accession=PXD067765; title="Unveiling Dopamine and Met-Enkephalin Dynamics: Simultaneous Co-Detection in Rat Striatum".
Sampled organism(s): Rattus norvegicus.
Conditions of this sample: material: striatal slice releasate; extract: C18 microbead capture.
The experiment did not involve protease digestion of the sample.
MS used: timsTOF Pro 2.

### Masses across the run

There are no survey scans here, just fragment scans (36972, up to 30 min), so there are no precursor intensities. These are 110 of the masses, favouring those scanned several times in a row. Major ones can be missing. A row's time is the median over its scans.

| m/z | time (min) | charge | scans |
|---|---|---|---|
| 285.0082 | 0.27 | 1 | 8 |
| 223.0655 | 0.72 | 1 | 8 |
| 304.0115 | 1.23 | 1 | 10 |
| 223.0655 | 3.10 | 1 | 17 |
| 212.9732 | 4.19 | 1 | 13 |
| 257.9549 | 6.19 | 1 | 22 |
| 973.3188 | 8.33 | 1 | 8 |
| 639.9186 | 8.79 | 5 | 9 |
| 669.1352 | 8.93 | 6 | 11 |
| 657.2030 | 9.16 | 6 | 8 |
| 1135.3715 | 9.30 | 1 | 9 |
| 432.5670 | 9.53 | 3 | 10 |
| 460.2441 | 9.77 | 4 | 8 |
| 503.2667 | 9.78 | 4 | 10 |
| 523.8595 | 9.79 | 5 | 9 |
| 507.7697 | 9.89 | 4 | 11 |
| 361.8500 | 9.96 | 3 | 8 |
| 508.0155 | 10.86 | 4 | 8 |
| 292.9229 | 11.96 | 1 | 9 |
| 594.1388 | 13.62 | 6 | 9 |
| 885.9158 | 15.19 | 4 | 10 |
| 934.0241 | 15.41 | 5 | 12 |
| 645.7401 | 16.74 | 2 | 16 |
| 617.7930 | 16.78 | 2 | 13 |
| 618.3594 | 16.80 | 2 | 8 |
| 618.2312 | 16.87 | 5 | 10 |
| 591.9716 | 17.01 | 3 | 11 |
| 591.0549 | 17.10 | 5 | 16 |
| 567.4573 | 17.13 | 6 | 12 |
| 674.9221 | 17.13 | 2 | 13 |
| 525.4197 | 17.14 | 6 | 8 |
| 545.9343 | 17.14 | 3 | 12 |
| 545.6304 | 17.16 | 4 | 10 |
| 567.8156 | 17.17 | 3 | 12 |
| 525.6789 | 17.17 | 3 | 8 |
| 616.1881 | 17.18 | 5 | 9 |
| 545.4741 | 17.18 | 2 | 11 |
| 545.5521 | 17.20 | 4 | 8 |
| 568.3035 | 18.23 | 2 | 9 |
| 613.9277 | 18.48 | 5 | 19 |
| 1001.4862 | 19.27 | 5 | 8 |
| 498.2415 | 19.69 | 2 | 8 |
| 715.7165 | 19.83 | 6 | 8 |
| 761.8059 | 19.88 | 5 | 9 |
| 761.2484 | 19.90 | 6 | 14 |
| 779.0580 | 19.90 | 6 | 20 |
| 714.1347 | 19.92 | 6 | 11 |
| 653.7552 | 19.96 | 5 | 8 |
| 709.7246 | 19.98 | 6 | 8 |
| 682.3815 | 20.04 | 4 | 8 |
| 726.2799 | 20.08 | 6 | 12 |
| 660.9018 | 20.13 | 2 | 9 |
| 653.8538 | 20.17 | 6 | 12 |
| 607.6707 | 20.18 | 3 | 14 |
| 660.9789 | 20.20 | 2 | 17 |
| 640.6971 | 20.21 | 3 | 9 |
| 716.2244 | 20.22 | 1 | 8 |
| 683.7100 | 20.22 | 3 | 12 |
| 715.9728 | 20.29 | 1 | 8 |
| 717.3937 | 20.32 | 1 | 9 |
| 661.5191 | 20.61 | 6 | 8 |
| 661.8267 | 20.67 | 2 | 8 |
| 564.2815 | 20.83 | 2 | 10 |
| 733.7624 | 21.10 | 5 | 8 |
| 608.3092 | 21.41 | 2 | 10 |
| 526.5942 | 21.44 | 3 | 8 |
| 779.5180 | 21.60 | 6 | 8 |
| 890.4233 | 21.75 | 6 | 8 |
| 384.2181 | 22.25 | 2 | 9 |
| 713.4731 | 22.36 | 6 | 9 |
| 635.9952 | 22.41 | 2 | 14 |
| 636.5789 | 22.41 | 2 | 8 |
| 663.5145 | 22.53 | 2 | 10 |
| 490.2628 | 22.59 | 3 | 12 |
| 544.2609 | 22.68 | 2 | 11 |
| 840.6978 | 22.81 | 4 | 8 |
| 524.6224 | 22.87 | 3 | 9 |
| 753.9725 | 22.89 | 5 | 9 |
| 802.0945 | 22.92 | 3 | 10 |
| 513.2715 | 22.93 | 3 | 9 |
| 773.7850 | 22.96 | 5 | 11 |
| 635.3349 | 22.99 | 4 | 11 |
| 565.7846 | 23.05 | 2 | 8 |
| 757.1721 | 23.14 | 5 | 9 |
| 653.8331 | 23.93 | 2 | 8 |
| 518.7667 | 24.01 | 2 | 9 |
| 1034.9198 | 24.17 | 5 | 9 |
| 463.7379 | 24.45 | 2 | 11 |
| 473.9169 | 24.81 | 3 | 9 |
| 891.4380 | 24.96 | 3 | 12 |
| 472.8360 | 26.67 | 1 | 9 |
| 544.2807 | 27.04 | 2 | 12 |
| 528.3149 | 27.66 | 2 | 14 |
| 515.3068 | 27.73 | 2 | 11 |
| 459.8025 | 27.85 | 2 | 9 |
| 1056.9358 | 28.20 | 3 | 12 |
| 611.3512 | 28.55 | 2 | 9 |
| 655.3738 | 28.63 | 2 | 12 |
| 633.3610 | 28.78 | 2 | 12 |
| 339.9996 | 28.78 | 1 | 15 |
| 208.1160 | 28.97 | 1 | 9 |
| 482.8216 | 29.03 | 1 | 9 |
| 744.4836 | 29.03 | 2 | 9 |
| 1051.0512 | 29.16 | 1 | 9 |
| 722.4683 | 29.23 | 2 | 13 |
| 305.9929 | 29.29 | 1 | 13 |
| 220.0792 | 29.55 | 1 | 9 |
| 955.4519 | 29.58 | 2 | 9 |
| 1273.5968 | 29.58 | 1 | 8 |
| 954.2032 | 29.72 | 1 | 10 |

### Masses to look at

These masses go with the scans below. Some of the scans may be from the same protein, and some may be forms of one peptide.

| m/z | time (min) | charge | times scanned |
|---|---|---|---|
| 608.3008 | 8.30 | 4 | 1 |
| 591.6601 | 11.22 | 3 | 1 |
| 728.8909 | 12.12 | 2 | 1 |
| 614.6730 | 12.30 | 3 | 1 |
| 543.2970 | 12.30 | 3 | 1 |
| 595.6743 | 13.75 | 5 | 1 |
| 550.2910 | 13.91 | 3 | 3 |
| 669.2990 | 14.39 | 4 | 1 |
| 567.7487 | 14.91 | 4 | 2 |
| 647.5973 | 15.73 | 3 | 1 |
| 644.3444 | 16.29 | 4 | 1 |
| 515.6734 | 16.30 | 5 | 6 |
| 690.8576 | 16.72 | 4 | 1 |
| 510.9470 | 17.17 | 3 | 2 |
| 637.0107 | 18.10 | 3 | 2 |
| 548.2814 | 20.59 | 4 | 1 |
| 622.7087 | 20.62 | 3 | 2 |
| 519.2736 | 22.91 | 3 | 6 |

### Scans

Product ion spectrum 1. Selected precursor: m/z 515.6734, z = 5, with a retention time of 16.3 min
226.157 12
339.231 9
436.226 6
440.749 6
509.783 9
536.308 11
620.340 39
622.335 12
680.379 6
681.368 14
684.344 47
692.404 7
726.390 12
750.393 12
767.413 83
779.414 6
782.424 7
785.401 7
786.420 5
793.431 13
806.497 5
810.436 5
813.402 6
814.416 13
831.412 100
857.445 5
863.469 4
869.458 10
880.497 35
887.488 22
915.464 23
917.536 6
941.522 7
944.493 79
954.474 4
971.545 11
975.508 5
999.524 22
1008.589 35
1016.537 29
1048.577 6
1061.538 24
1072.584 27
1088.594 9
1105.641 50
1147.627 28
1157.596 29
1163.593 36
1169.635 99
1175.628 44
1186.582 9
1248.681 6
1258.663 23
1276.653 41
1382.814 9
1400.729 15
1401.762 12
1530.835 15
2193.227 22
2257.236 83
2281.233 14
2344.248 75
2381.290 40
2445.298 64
Assigned peaks: 226.157 is internal PK | 339.231 is internal LPK | 620.340 is y5-CH4SO | 680.379 is y16 3+ | 684.344 is y5 | 767.413 is y6-CH4SO | 813.402 is y6-H2O | 831.412 is y6 | 863.469 is b15-H2O 2+ | 869.458 is y14-NH3 2+ | 880.497 is y7-CH4SO | 944.493 is y7 | 1008.589 is y8-CH4SO | 1072.584 is y8 | 1088.594 is b18-H2O 2+ | 1105.641 is y9-CH4SO | 1169.635 is y9 | 1530.835 is y12 | 2193.227 is y18-CH4SO | 2257.236 is y18 | 2344.248 is y19 | 2381.290 is y20-CH4SO | 2445.298 is y20
Proposed peptide: [Acetyl]-STSFARKSHTFLPKIFFRKM[Oxidation]S
Probability: 0.99
Other candidates: n/a

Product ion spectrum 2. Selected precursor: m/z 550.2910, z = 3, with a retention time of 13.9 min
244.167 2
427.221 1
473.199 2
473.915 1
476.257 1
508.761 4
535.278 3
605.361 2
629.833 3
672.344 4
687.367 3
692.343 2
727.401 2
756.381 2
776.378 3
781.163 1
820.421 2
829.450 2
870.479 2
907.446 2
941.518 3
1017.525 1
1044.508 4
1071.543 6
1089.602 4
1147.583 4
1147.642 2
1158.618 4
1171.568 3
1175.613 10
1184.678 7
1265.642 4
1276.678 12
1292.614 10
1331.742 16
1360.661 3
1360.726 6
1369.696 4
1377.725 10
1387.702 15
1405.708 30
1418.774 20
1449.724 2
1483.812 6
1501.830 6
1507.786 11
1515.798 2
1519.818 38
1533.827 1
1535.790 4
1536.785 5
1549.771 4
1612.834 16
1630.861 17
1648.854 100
Against scan 1, the neutral mass is about 925.48 Da lighter. Moved by the same mass: scan 1's y12 to 605.361 (y5 here), y18 to 1331.742 (y11 here), y19 to 1418.774 (y12 here), y20 to 1519.818 (y13 here).
Assigned peaks: 244.167 is y2 | 605.361 is y5 | 820.421 is b7 | 829.450 is y7 | 907.446 is b8 | 1044.508 is b9 | 1184.678 is y10 | 1292.614 is b11 | 1331.742 is y11 | 1377.725 is a12 | 1387.702 is b12-H2O | 1405.708 is b12 | 1418.774 is y12 | 1519.818 is y13 | 1648.854 is p
Proposed peptide: [Acetyl]-STSFARKSHTFLPK
Probability: 0.99
Other candidates: n/a

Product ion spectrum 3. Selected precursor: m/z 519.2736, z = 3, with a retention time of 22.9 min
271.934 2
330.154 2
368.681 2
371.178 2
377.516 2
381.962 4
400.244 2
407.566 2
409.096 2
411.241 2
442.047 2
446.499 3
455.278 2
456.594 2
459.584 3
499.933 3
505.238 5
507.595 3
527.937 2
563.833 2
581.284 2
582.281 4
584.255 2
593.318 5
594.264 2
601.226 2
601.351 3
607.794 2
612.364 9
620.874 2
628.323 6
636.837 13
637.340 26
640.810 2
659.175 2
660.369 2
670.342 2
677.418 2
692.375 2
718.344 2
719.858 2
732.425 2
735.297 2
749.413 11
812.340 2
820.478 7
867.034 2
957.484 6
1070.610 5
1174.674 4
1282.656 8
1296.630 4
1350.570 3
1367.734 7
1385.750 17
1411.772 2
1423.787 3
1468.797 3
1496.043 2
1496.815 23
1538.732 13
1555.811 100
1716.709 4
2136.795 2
Assigned peaks: none
Proposed peptide: no peptide assigned

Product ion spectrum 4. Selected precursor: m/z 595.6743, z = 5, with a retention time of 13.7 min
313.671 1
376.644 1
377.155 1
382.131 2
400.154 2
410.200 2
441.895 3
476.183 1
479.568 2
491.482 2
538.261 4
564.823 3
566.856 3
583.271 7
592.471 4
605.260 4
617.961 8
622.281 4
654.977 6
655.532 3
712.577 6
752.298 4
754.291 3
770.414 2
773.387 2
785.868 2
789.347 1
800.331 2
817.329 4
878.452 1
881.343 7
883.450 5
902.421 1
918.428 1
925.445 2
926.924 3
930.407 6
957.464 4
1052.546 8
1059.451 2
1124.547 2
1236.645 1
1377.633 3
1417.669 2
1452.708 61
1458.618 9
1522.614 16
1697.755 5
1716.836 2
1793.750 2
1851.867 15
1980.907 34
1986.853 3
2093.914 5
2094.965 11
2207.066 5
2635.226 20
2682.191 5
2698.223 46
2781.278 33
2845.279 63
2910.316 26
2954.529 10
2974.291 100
Assigned peaks: 376.644 is b6 2+ | 400.154 is internal HFD | 441.895 is y11 3+ | 476.183 is internal GRDM[Oxidation] | 605.260 is b5 | 617.961 is y15 3+ | 752.298 is b6 | 817.329 is b13-H2O 2+ | 881.343 is b7 | 1052.546 is y9 | 1059.451 is b9-CH4SO | 1452.708 is y12 | 1458.618 is b12-CH4SO | 1522.614 is b12 | 1697.755 is y14-NH3 | 1851.867 is y15 | 1980.907 is y16 | 1986.853 is b16-CH4SO | 2698.223 is y22 | 2781.278 is y23-CH4SO | 2845.279 is y23 | 2974.291 is p
Proposed peptide: [Acetyl]-SFGRDM[Oxidation]ELEHFDERDKAQRYSRGS
Probability: 0.90
Other candidates: n/a

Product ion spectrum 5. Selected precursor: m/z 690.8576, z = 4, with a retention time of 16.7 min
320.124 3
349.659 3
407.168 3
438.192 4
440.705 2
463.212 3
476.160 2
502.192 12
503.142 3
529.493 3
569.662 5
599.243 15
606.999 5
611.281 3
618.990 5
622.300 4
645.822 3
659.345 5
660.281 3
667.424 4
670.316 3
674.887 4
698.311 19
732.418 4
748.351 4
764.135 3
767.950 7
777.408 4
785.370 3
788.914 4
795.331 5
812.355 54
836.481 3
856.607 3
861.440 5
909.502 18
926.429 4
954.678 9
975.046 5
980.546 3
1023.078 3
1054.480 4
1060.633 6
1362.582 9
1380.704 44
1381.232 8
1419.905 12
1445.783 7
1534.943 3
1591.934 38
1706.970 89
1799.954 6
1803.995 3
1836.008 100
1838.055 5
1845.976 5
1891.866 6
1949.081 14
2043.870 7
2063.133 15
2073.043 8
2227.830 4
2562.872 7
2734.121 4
Assigned peaks: 438.192 is b4-CH4SO | 502.192 is b4 | 569.662 is y15 3+ | 599.243 is b5 | 670.316 is a6 | 698.311 is b6 | 748.351 is b7-CH4SO | 767.950 is y13 2+ | 795.331 is b7-NH3 | 812.355 is b7 | 861.440 is b8-CH4SO | 909.502 is y16-H2O 2+ | 954.678 is y8 | 975.046 is y17 2+ | 1023.078 is y18-H2O 2+ | 1054.480 is b9 | 1419.905 is y12 | 1534.943 is y13 | 1591.934 is y14 | 1706.970 is y15 | 1836.008 is y16 | 1949.081 is y17 | 2063.133 is y18
Proposed peptide: M[Oxidation]PQEPVNIEDGDSYSKVIKRVVLK
Probability: 0.90
Other candidates: n/a

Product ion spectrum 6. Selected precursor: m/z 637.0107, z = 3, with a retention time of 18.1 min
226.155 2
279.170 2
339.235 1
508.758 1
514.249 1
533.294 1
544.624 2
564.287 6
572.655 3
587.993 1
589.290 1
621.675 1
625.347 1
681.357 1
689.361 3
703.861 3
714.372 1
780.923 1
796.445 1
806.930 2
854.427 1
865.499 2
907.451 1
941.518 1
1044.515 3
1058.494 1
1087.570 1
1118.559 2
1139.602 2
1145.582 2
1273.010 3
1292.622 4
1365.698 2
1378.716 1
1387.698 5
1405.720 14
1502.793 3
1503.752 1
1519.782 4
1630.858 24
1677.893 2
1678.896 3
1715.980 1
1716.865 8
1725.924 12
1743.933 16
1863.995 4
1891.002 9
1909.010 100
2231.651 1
Relative to scan 2, this peptide measures about 260.16 Da heavier. Shared peaks include that scan's b8, b9, b11 and b12.
Assigned peaks: 279.170 is y2 | 339.235 is internal LPK | 514.249 is b9-NH3 2+ | 564.287 is b10-H2O 2+ | 796.445 is y13 2+ | 806.930 is b14-H2O 2+ | 865.499 is y7 | 907.451 is b8 | 1044.515 is b9 | 1145.582 is b10 | 1292.622 is b11 | 1387.698 is b12-H2O | 1405.720 is b12 | 1502.793 is b13 | 1630.858 is b14 | 1678.896 is y14 | 1725.924 is b15-H2O | 1743.933 is b15 | 1909.010 is p
Proposed peptide: [Acetyl]-STSFARKSHTFLPKIF
Probability: 0.99
Other candidates: n/a

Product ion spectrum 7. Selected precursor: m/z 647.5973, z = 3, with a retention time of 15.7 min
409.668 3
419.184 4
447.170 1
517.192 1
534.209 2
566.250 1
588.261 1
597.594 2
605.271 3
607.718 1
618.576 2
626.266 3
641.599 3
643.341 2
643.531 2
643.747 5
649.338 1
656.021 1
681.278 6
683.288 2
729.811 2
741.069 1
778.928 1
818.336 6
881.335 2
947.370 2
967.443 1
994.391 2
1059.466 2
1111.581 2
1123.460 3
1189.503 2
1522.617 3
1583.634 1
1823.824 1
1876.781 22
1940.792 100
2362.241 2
Against scan 4, the neutral mass is about 1033.57 Da lighter. Shared peaks include scan 4's b5, b7 and b12.
Assigned peaks: 409.668 is y6 2+ | 419.184 is y3 | 517.192 is y4-NH3 | 534.209 is y4 | 605.271 is b5 | 626.266 is p-CH4SO 3+ | 641.599 is p-H2O 3+ | 681.278 is y5 | 818.336 is y6 | 881.335 is b7 | 947.370 is y7 | 1059.466 is b9-CH4SO | 1123.460 is b9 | 1189.503 is y9 | 1522.617 is b12 | 1940.792 is p
Proposed peptide: [Acetyl]-SFGRDM[Oxidation]ELEHFDERD
Probability: 0.99
Other candidates: n/a

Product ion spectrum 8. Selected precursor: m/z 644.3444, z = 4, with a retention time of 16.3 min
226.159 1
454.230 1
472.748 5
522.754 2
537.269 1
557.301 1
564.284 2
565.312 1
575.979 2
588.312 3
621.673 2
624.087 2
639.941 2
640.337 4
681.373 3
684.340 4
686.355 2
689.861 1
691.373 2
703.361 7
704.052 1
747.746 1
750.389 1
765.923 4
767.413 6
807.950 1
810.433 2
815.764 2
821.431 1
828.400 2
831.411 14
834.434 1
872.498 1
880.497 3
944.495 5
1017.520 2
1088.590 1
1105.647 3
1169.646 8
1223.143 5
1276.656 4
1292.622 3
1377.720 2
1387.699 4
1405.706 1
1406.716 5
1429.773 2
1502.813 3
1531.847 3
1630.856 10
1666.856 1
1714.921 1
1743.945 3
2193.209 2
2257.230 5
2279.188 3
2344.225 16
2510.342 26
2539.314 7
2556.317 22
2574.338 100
Same neutral mass as scan 1, in a different charge state and at about the same time. Shared peaks include scan 1's y5, y6, y7, y9, y18 and y19.
Assigned peaks: 454.230 is b8 2+ | 472.748 is y7 2+ | 522.754 is b9 2+ | 537.269 is y4 | 564.284 is b10-H2O 2+ | 684.340 is y5 | 703.361 is b12 2+ | 704.052 is y17 3+ | 765.923 is y12 2+ | 767.413 is y6-CH4SO | 815.764 is y20 3+ | 831.411 is y6 | 834.434 is y13 2+ | 872.498 is b15 2+ | 880.497 is y7-CH4SO | 944.495 is y7 | 1088.590 is b18-H2O 2+ | 1105.647 is y9-CH4SO | 1169.646 is y9 | 1223.143 is y20 2+ | 1292.622 is b11 | 1377.720 is a12 | 1387.699 is b12-H2O | 1405.706 is b12 | 1429.773 is y11 | 1502.813 is b13 | 1630.856 is b14 | 1743.945 is b15 | 2193.209 is y18-CH4SO | 2257.230 is y18 | 2344.225 is y19 | 2574.338 is p
Proposed peptide: [Acetyl]-STSFARKSHTFLPKIFFRKM[Oxidation]S
Probability: 0.99
Other candidates: n/a

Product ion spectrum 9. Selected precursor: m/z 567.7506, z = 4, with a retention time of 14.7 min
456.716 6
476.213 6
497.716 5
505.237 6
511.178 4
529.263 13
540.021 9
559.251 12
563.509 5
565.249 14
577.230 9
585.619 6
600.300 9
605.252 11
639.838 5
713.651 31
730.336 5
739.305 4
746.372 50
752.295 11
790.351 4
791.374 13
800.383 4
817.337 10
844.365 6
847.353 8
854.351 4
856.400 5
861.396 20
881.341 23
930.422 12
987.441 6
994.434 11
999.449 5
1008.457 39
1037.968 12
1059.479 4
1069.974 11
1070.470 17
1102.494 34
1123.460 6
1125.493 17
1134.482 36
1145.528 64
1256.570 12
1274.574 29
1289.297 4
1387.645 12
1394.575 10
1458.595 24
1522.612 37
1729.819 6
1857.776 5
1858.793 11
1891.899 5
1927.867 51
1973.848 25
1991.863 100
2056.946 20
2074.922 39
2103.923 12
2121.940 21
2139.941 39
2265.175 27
Compared with scan 7, the neutral mass is about 327.20 Da heavier. The peaks in common include that scan's b7, b9 and b12. Shifted by that mass: that scan's y3 to 746.372 (y6 here), y4 to 861.396 (y7 here), y6 to 1145.528 (y9 here), y7 to 1274.574 (y10 here).
Assigned peaks: 476.213 is internal FGRD | 497.716 is b8 2+ | 529.263 is internal ERDK | 600.300 is y5-NH3 | 605.252 is b5 | 713.651 is y17 3+ | 746.372 is y6 | 752.295 is b6 | 817.337 is b13-H2O 2+ | 844.365 is y7-NH3 | 861.396 is y7 | 881.341 is b7 | 930.422 is b8-CH4SO | 987.441 is y16-H2O 2+ | 994.434 is b8 | 1008.457 is y8 | 1037.968 is y17-CH4SO 2+ | 1069.974 is y17 2+ | 1070.470 is y17 2+ M+1 | 1123.460 is b9 | 1134.482 is p 2+ | 1145.528 is y9 | 1256.570 is y10-H2O | 1274.574 is y10 | 1387.645 is y11 | 1522.612 is b12 | 1858.793 is b15-CH4SO | 1927.867 is y16-CH4SO | 1973.848 is y16-H2O | 1991.863 is y16 | 2074.922 is y17-CH4SO | 2103.923 is b17-H2O | 2121.940 is b17
Proposed peptide: [Acetyl]-SFGRDM[Oxidation]ELEHFDERDKAQ
Probability: 0.99
Other candidates: n/a

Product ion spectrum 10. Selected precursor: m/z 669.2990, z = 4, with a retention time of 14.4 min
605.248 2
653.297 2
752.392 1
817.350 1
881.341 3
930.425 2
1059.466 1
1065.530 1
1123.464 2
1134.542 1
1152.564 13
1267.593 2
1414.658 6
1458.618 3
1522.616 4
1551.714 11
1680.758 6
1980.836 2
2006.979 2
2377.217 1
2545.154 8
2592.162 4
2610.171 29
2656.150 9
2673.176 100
Relative to scan 4, the neutral mass is about 300.17 Da lighter. Recurring here: that scan's b7 and b12. Shifted by that mass: that scan's y9 to 752.392 (y6 here), y12 to 1152.564 (y9 here), y15 to 1551.714 (y12 here), y16 to 1680.758 (y13 here), y23 to 2545.154 (y20 here).
Assigned peaks: 653.297 is p-CH4SO 4+ | 752.392 is y6 | 817.350 is b7-CH4SO | 881.341 is b7 | 930.425 is b8-CH4SO | 1059.466 is b9-CH4SO | 1123.464 is b9 | 1152.564 is y9 | 1267.593 is y10 | 1414.658 is y11 | 1458.618 is b12-CH4SO | 1522.616 is b12 | 1551.714 is y12 | 1680.758 is y13 | 2545.154 is y20
Proposed peptide: [Acetyl]-SFGRDM[Oxidation]ELEHFDERDKAQRYS
Probability: 0.90
Other candidates: n/a

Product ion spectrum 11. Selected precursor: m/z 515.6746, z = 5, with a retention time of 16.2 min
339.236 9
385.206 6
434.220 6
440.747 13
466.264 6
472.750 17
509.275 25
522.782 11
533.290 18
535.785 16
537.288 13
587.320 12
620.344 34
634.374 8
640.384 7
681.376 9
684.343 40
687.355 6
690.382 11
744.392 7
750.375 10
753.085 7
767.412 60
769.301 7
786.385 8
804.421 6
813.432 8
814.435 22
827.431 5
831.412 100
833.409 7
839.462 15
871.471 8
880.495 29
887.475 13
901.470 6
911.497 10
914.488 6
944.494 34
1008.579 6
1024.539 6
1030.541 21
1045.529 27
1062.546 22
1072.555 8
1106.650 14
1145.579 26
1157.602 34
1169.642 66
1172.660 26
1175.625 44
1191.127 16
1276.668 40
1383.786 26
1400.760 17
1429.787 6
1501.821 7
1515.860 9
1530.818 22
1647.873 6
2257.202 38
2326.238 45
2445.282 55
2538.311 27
Same precursor as scan 1 and at about the same time. The peaks in common include scan 1's y5, y6, y7, y9, y12, y18 and y20.
Assigned peaks: 339.236 is internal LPK | 440.747 is y7-CH4SO 2+ | 472.750 is y7 2+ | 522.782 is b9 2+ | 537.288 is y4 | 620.344 is y5-CH4SO | 684.343 is y5 | 753.085 is y18 3+ | 767.412 is y6-CH4SO | 813.432 is y6-H2O | 831.412 is y6 | 880.495 is y7-CH4SO | 944.494 is y7 | 1008.579 is y8-CH4SO | 1072.555 is y8 | 1145.579 is b10 | 1169.642 is y9 | 1172.660 is y19 2+ | 1429.787 is y11 | 1530.818 is y12 | 2257.202 is y18 | 2326.238 is y19-H2O | 2445.282 is y20
Proposed peptide: [Acetyl]-STSFARKSHTFLPKIFFRKM[Oxidation]S
Probability: 0.99
Other candidates: n/a

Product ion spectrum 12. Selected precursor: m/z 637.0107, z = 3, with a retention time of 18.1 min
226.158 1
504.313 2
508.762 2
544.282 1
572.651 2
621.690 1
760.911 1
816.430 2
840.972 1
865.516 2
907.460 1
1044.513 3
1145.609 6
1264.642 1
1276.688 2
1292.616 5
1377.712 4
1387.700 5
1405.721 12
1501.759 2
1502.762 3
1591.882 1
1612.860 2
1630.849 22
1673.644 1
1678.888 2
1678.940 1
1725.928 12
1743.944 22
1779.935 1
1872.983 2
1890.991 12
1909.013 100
The same precursor as scan 6 and at about the same time. Recurring here: that scan's b8, b9, b11, b12, b13, b14, b15 and y7.
Assigned peaks: 504.313 is y4 | 865.516 is y7 | 907.460 is b8 | 1044.513 is b9 | 1264.642 is a11 | 1292.616 is b11 | 1377.712 is a12 | 1387.700 is b12-H2O | 1405.721 is b12 | 1502.762 is b13 | 1591.882 is y13 | 1612.860 is b14-H2O | 1630.849 is b14 | 1678.940 is y14 | 1725.928 is b15-H2O | 1743.944 is b15 | 1779.935 is y15 | 1909.013 is p
Proposed peptide: [Acetyl]-STSFARKSHTFLPKIF
Probability: 0.99
Other candidates: n/a

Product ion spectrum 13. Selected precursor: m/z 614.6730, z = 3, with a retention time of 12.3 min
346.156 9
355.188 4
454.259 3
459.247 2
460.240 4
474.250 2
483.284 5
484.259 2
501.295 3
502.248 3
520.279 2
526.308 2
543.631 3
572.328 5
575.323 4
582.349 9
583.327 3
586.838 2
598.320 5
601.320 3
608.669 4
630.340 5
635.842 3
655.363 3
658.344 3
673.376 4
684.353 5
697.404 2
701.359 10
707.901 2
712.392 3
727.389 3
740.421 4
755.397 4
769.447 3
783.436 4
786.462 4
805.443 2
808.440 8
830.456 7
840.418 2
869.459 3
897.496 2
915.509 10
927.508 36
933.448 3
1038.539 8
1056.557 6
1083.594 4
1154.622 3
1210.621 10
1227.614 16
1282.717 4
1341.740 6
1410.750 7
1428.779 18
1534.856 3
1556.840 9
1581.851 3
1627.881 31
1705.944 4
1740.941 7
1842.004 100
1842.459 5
Assigned peaks: 346.156 is y3 | 454.259 is internal PKEV | 474.250 is y4 | 483.284 is b5-H2O | 484.259 is b5-NH3 | 501.295 is b5 | 520.279 is y9-NH3 2+ | 572.328 is b6 | 582.349 is internal PKEVK | 608.669 is p-H2O 3+ | 635.842 is y11 2+ | 655.363 is b7-H2O | 673.376 is b7 | 684.353 is y6-H2O | 740.421 is b14-NH3 2+ | 769.447 is b8-NH3 | 786.462 is b8 | 805.443 is y15-H2O 2+ | 830.456 is y7 | 897.496 is b9-H2O | 915.509 is b9 | 927.508 is y8 | 1038.539 is y9-H2O | 1056.557 is y9 | 1341.740 is y12 | 1410.750 is y13-H2O | 1428.779 is y13 | 1556.840 is y14 | 1627.881 is y15 | 1705.944 is b16-NH3 | 1740.941 is y16 | 1842.004 is p
Proposed peptide: TIAKSATIEPKEVKPET
Probability: 0.99
Other candidates: n/a

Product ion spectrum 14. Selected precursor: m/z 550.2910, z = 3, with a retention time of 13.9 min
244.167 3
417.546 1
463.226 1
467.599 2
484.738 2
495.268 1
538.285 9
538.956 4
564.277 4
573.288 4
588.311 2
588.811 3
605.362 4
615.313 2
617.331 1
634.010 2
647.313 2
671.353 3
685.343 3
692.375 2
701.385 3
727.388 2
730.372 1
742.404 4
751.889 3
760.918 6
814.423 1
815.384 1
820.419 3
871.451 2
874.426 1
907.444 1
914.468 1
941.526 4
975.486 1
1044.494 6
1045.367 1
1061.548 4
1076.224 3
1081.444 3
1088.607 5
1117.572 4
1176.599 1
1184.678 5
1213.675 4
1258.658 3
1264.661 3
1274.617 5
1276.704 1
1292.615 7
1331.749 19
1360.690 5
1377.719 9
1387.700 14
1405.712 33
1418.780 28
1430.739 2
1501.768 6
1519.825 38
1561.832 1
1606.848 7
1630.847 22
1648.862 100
The same precursor as scan 2 and at about the same time. Shared peaks include scan 2's b11, b12, y2, y5, y10, y11, y12 and y13.
Assigned peaks: 244.167 is y2 | 564.277 is b10-H2O 2+ | 573.288 is b10 2+ | 605.362 is y5 | 701.385 is y12-NH3 2+ | 742.404 is y6 | 751.889 is b13 2+ | 820.419 is b7 | 907.444 is b8 | 1044.494 is b9 | 1184.678 is y10 | 1274.617 is b11-H2O | 1292.615 is b11 | 1331.749 is y11 | 1377.719 is a12 | 1387.700 is b12-H2O | 1405.712 is b12 | 1418.780 is y12 | 1501.768 is y13-H2O | 1519.825 is y13 | 1648.862 is p
Proposed peptide: [Acetyl]-STSFARKSHTFLPK
Probability: 0.99
Other candidates: n/a

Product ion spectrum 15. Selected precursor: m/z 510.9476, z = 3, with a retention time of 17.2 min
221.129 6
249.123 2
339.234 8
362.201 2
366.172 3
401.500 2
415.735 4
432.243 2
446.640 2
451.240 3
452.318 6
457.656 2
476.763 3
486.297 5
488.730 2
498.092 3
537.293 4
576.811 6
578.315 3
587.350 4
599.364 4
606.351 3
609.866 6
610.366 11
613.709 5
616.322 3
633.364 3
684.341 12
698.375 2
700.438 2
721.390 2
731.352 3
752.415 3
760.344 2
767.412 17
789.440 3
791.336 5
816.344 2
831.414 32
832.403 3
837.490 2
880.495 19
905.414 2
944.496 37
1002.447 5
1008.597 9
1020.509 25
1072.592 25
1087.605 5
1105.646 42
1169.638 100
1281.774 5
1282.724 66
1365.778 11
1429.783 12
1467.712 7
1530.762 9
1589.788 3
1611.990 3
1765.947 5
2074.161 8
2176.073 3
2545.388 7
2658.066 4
Relative to scan 1, the neutral mass is about 1043.51 Da lighter. The peaks in common include scan 1's y5, y6, y7, y8 and y9.
Assigned peaks: 221.129 is a2 | 249.123 is b2 | 339.234 is internal LPK | 362.201 is b3 | 415.735 is b7-NH3 2+ | 451.240 is internal FFR | 452.318 is internal LPKI | 486.297 is internal FLPK | 576.811 is y9-NH3 2+ | 587.350 is b5 | 633.364 is y10-NH3 2+ | 684.341 is y5 | 700.438 is b6 | 767.412 is y6-CH4SO | 831.414 is y6 | 880.495 is y7-CH4SO | 944.496 is y7 | 1008.597 is y8-CH4SO | 1072.592 is y8 | 1105.646 is y9-CH4SO | 1169.638 is y9 | 1282.724 is y10 | 1365.778 is y11-CH4SO | 1429.783 is y11
Proposed peptide: TFLPKIFFRKM[Oxidation]S
Probability: 0.99
Other candidates: n/a

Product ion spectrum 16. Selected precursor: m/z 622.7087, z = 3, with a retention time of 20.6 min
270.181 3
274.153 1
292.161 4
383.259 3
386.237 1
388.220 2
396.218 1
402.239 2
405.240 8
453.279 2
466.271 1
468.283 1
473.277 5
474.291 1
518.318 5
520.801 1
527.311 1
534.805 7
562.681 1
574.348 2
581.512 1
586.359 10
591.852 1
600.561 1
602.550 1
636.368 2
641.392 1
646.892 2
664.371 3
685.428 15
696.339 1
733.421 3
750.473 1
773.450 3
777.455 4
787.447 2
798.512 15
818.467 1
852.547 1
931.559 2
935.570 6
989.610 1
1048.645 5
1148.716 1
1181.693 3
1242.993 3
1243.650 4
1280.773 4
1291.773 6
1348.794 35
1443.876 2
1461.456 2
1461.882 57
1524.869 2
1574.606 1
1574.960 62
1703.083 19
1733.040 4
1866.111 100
Assigned peaks: 274.153 is b2-H2O | 292.161 is b2 | 388.220 is b3-NH3 | 402.239 is y4 | 405.240 is b3 | 466.271 is b9 2+ | 468.283 is y9 2+ | 473.277 is y5 | 518.318 is b4 | 534.805 is b10 2+ | 574.348 is y11 2+ | 586.359 is y6 | 685.428 is y7 | 798.512 is y8 | 818.467 is b8 | 931.559 is b9 | 935.570 is y9 | 1048.645 is y10 | 1181.693 is b11 | 1280.773 is b12 | 1291.773 is y13 | 1348.794 is y14 | 1443.876 is y15-H2O | 1461.882 is y15 | 1574.960 is y16 | 1703.083 is y17 | 1866.111 is p
Proposed peptide: YKILGGSVLHLVLALRGG
Probability: 0.99
Other candidates: n/a

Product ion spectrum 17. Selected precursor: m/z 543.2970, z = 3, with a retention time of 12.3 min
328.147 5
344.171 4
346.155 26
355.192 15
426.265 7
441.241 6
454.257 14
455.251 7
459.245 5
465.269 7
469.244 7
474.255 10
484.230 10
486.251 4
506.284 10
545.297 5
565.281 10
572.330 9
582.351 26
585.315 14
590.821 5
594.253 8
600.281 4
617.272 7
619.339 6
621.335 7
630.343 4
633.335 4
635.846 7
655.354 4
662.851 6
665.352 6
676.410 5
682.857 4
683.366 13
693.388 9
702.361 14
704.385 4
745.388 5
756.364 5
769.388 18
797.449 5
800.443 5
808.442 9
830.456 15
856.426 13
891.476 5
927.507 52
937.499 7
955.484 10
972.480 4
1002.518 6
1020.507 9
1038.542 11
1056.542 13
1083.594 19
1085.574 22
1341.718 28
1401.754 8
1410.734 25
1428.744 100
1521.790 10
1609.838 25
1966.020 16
Against scan 13, the neutral mass is about 214.13 Da lighter. Shared peaks include scan 13's y3, y4, y7, y8, y9, y11 2+ and y12. Moved by the same mass: that scan's b7 to 459.245 (b5 here), b8 to 572.330 (b6 here).
Assigned peaks: 328.147 is y3-H2O | 346.155 is y3 | 355.192 is internal EPK | 441.241 is b5-H2O | 454.257 is internal PKEV | 455.251 is b9-NH3 2+ | 459.245 is b5 | 474.255 is y4 | 484.230 is internal EPKE | 572.330 is b6 | 582.351 is internal PKEVK | 585.315 is y10 2+ | 633.335 is b12-NH3 2+ | 635.846 is y11 2+ | 662.851 is y12-NH3 2+ | 683.366 is b7-H2O | 702.361 is y6 | 830.456 is y7 | 927.507 is y8 | 1038.542 is b10-NH3 | 1056.542 is y9 | 1341.718 is y12 | 1410.734 is y13-H2O | 1428.744 is y13
Proposed peptide: AKSATIEPKEVKPET
Probability: 0.99
Other candidates: n/a

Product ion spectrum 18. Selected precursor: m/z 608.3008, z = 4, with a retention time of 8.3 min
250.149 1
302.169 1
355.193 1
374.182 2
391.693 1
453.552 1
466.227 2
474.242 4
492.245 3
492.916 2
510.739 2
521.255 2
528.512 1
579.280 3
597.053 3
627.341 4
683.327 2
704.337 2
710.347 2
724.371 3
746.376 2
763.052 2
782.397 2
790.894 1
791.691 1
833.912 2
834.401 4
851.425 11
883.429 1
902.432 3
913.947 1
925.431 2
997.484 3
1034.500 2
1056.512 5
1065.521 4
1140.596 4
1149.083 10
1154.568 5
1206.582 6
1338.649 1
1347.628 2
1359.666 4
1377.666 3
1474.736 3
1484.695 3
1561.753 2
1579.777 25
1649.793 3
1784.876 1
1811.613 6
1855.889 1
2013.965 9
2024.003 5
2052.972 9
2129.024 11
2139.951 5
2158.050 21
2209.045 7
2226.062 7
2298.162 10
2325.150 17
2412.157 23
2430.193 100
Assigned peaks: 302.169 is y3 | 355.193 is internal KPE | 374.182 is b7-NH3 2+ | 466.227 is b9-NH3 2+ | 492.245 is internal PEKH | 579.280 is internal PEKHS | 627.341 is b6 | 704.337 is y13-H2O 2+ | 710.347 is b20 3+ | 746.376 is b7-H2O | 833.912 is y16 2+ | 834.401 is b8-NH3 | 851.425 is b8 | 902.432 is y17 2+ | 925.431 is y8 | 1056.512 is b20-NH3 2+ | 1154.568 is y10 | 1338.649 is y12 | 1359.666 is b14-H2O | 1377.666 is b14 | 1561.753 is y15-H2O | 1579.777 is y15 | 1649.793 is y16-NH3 | 2024.003 is b19-H2O | 2129.024 is b20 | 2158.050 is y20 | 2209.045 is b21-NH3 | 2226.062 is b21 | 2325.150 is b22 | 2430.193 is p
Proposed peptide: SGKPEKHSPGSPSTKNERHSPVS
Probability: 0.99
Other candidates: n/a

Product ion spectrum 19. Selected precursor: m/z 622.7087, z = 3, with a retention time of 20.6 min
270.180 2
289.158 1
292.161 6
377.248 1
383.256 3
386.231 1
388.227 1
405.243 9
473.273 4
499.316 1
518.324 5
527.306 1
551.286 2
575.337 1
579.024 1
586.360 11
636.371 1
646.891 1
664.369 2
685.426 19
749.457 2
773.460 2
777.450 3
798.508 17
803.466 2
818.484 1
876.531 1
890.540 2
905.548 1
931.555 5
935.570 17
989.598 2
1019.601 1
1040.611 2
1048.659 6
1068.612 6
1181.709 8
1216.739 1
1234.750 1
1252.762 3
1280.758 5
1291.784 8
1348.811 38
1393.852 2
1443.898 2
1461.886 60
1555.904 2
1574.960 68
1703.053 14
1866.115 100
The same precursor as scan 16 and at about the same time. Recurring here: that scan's y8, y9, y10, y13, y14, y15, y16 and y17.
Assigned peaks: 289.158 is y3 | 292.161 is b2 | 377.248 is a3 | 388.227 is b3-NH3 | 405.243 is b3 | 473.273 is y5 | 518.324 is b4 | 575.337 is b5 | 586.360 is y6 | 685.426 is y7 | 798.508 is y8 | 818.484 is b8 | 931.555 is b9 | 935.570 is y9 | 1040.611 is a10 | 1048.659 is y10 | 1068.612 is b10 | 1181.709 is b11 | 1216.739 is y12-H2O | 1234.750 is y12 | 1252.762 is a12 | 1280.758 is b12 | 1291.784 is y13 | 1348.811 is y14 | 1393.852 is b13 | 1443.898 is y15-H2O | 1461.886 is y15 | 1574.960 is y16 | 1703.053 is y17 | 1866.115 is p
Proposed peptide: YKILGGSVLHLVLALRGG
Probability: 0.99
Other candidates: n/a

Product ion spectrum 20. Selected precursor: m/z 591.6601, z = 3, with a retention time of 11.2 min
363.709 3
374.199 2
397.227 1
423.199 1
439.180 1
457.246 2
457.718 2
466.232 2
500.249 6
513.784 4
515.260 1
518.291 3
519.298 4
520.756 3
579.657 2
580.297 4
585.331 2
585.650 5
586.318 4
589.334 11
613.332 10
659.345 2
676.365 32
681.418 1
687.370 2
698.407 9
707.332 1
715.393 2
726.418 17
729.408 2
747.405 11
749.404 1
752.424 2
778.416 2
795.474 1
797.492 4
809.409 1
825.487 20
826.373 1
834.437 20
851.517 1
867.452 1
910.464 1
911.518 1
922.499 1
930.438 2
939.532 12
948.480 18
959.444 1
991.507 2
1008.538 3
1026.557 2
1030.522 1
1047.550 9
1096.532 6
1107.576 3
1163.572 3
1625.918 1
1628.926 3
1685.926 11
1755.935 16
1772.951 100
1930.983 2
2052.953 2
Assigned peaks: 363.709 is b7 2+ | 374.199 is y7 2+ | 466.232 is y9-NH3 2+ | 500.249 is b5 | 513.784 is b10 2+ | 515.260 is y10-H2O 2+ | 518.291 is y4 | 585.650 is p-H2O 3+ | 589.334 is y5 | 613.332 is b6 | 659.345 is y6-NH3 | 676.365 is y6 | 715.393 is y13 2+ | 726.418 is b7 | 729.408 is y7-H2O | 747.405 is y7 | 797.492 is a8 | 825.487 is b8 | 834.437 is y8 | 922.499 is b9-NH3 | 939.532 is b9 | 948.480 is y9 | 1008.538 is b10-H2O | 1026.557 is b10 | 1030.522 is y10-NH3 | 1047.550 is y10 | 1628.926 is y15 | 1685.926 is y16 | 1772.951 is p
Proposed peptide: SGAQRILVNSASAQKRS
Probability: 0.99
Other candidates: n/a

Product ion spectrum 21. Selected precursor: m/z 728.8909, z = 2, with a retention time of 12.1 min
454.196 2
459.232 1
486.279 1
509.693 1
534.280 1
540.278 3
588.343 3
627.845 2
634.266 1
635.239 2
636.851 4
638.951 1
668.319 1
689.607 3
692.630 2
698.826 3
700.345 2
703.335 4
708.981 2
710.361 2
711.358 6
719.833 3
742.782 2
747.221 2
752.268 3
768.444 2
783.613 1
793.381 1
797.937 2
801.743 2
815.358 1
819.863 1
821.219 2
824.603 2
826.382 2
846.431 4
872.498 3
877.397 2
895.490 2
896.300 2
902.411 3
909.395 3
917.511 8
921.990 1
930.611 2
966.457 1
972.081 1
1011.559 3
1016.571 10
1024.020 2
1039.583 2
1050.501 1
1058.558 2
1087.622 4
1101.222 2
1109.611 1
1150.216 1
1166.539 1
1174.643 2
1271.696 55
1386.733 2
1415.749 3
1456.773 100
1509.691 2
Assigned peaks: 534.280 is y6 | 540.278 is b6 | 627.845 is y14-NH3 2+ | 668.319 is b8 | 917.511 is y10 | 1016.571 is y11 | 1087.622 is y12 | 1109.611 is b12 | 1174.643 is y13 | 1271.696 is y14 | 1456.773 is p
Proposed peptide: ANPSAVAGRVSVGGSK
Probability: 0.99
Other candidates: n/a

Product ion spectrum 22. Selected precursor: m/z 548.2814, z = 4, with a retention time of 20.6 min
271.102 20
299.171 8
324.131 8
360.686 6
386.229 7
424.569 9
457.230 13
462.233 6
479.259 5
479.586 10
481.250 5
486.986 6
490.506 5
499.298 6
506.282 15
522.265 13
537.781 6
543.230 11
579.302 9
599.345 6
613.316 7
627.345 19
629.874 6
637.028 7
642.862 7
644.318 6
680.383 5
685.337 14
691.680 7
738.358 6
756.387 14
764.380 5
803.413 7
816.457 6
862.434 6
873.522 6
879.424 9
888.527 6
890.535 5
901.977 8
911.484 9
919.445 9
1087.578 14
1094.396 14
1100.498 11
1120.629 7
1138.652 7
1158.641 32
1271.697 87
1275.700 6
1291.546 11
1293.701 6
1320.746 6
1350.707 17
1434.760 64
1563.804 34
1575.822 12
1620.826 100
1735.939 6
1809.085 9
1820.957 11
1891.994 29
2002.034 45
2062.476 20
Assigned peaks: 271.102 is y2 | 299.171 is b3 | 424.569 is y10 3+ | 457.230 is b5 | 506.282 is y8 2+ | 599.345 is a7 | 613.316 is y5 | 627.345 is b7 | 738.358 is b8-H2O | 756.387 is b8 | 901.977 is y15-H2O 2+ | 919.445 is b9 | 1158.641 is y9 | 1271.697 is y10 | 1434.760 is y11 | 1563.804 is y12 | 1620.826 is y13 | 1820.957 is y15 | 1891.994 is y16 | 2002.034 is y17-H2O
Proposed peptide: VAQASLGEYLFERLTLKHD
Probability: 0.90
Other candidates: n/a

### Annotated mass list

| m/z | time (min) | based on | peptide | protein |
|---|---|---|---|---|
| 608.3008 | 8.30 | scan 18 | SGKPEKHSPGSPSTKNERHSPVS | Ank2 |
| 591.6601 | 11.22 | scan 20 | SGAQRILVNSASAQKRS | Clasp2 |
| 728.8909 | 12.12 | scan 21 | ANPSAVAGRVSVGGSK | Clasp2 |
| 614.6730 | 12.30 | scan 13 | TIAKSATIEPKEVKPET | Gabra1 |
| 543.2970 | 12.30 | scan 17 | AKSATIEPKEVKPET | Gabra1 |
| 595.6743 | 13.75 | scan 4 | [Acetyl]-SFGRDM[Oxidation]ELEHFDERDKAQRYSRGS | RCG50095 (A6JVF0) |
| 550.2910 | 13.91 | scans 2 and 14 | [Acetyl]-STSFARKSHTFLPK | Cnp |
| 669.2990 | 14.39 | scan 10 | [Acetyl]-SFGRDM[Oxidation]ELEHFDERDKAQRYS | RCG50095 (A6JVF0) |
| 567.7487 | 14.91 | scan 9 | [Acetyl]-SFGRDM[Oxidation]ELEHFDERDKAQ | RCG50095 (A6JVF0) |
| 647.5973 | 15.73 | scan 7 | [Acetyl]-SFGRDM[Oxidation]ELEHFDERD | RCG50095 (A6JVF0) |
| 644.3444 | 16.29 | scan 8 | [Acetyl]-STSFARKSHTFLPKIFFRKM[Oxidation]S | Cnp |
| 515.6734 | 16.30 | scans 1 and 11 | [Acetyl]-STSFARKSHTFLPKIFFRKM[Oxidation]S | Cnp |
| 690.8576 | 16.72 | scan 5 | M[Oxidation]PQEPVNIEDGDSYSKVIKRVVLK | Ank2 |
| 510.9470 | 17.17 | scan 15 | TFLPKIFFRKM[Oxidation]S | Cnp |
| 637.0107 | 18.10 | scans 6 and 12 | [Acetyl]-STSFARKSHTFLPKIF | Cnp |
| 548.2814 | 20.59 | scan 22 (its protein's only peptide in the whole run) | VAQASLGEYLFERLTLKHD | Ftl1 (or a close relative) (rests on one peptide) |
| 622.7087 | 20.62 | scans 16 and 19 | YKILGGSVLHLVLALRGG | Nedd8 |
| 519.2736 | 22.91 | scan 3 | not assigned | - |

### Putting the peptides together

- Scans 1, 2, 6, 8, 11, 12, 14 and 15: 4 peptides of 2',3'-cyclic-nucleotide 3'-phosphodiesterase (Cnp, P13233). These scans cover residues 2-22 of its 420 residues.
- Scans 4, 7, 9 and 10: 4 peptides of RCG50095 (rCG_50095, A6JVF0). These scans cover residues 2-25 of its 270 residues.
- Scans 5 and 18: 2 peptides of Ankyrin 2 (Ank2, F1M5N3). These scans cover residues 1828-1850 and 3866-3889 of its 4017 residues.
- Scans 13 and 17: 2 peptides of Gamma-aminobutyric acid receptor subunit alpha-1 (Gabra1, P62813). These scans cover residues 387-403 of its 455 residues.
- Scans 20 and 21: 2 peptides of CLIP-associating protein 2 (Clasp2, Q99JD4). These scans cover residues 348-363 and 484-500 of its 1286 residues.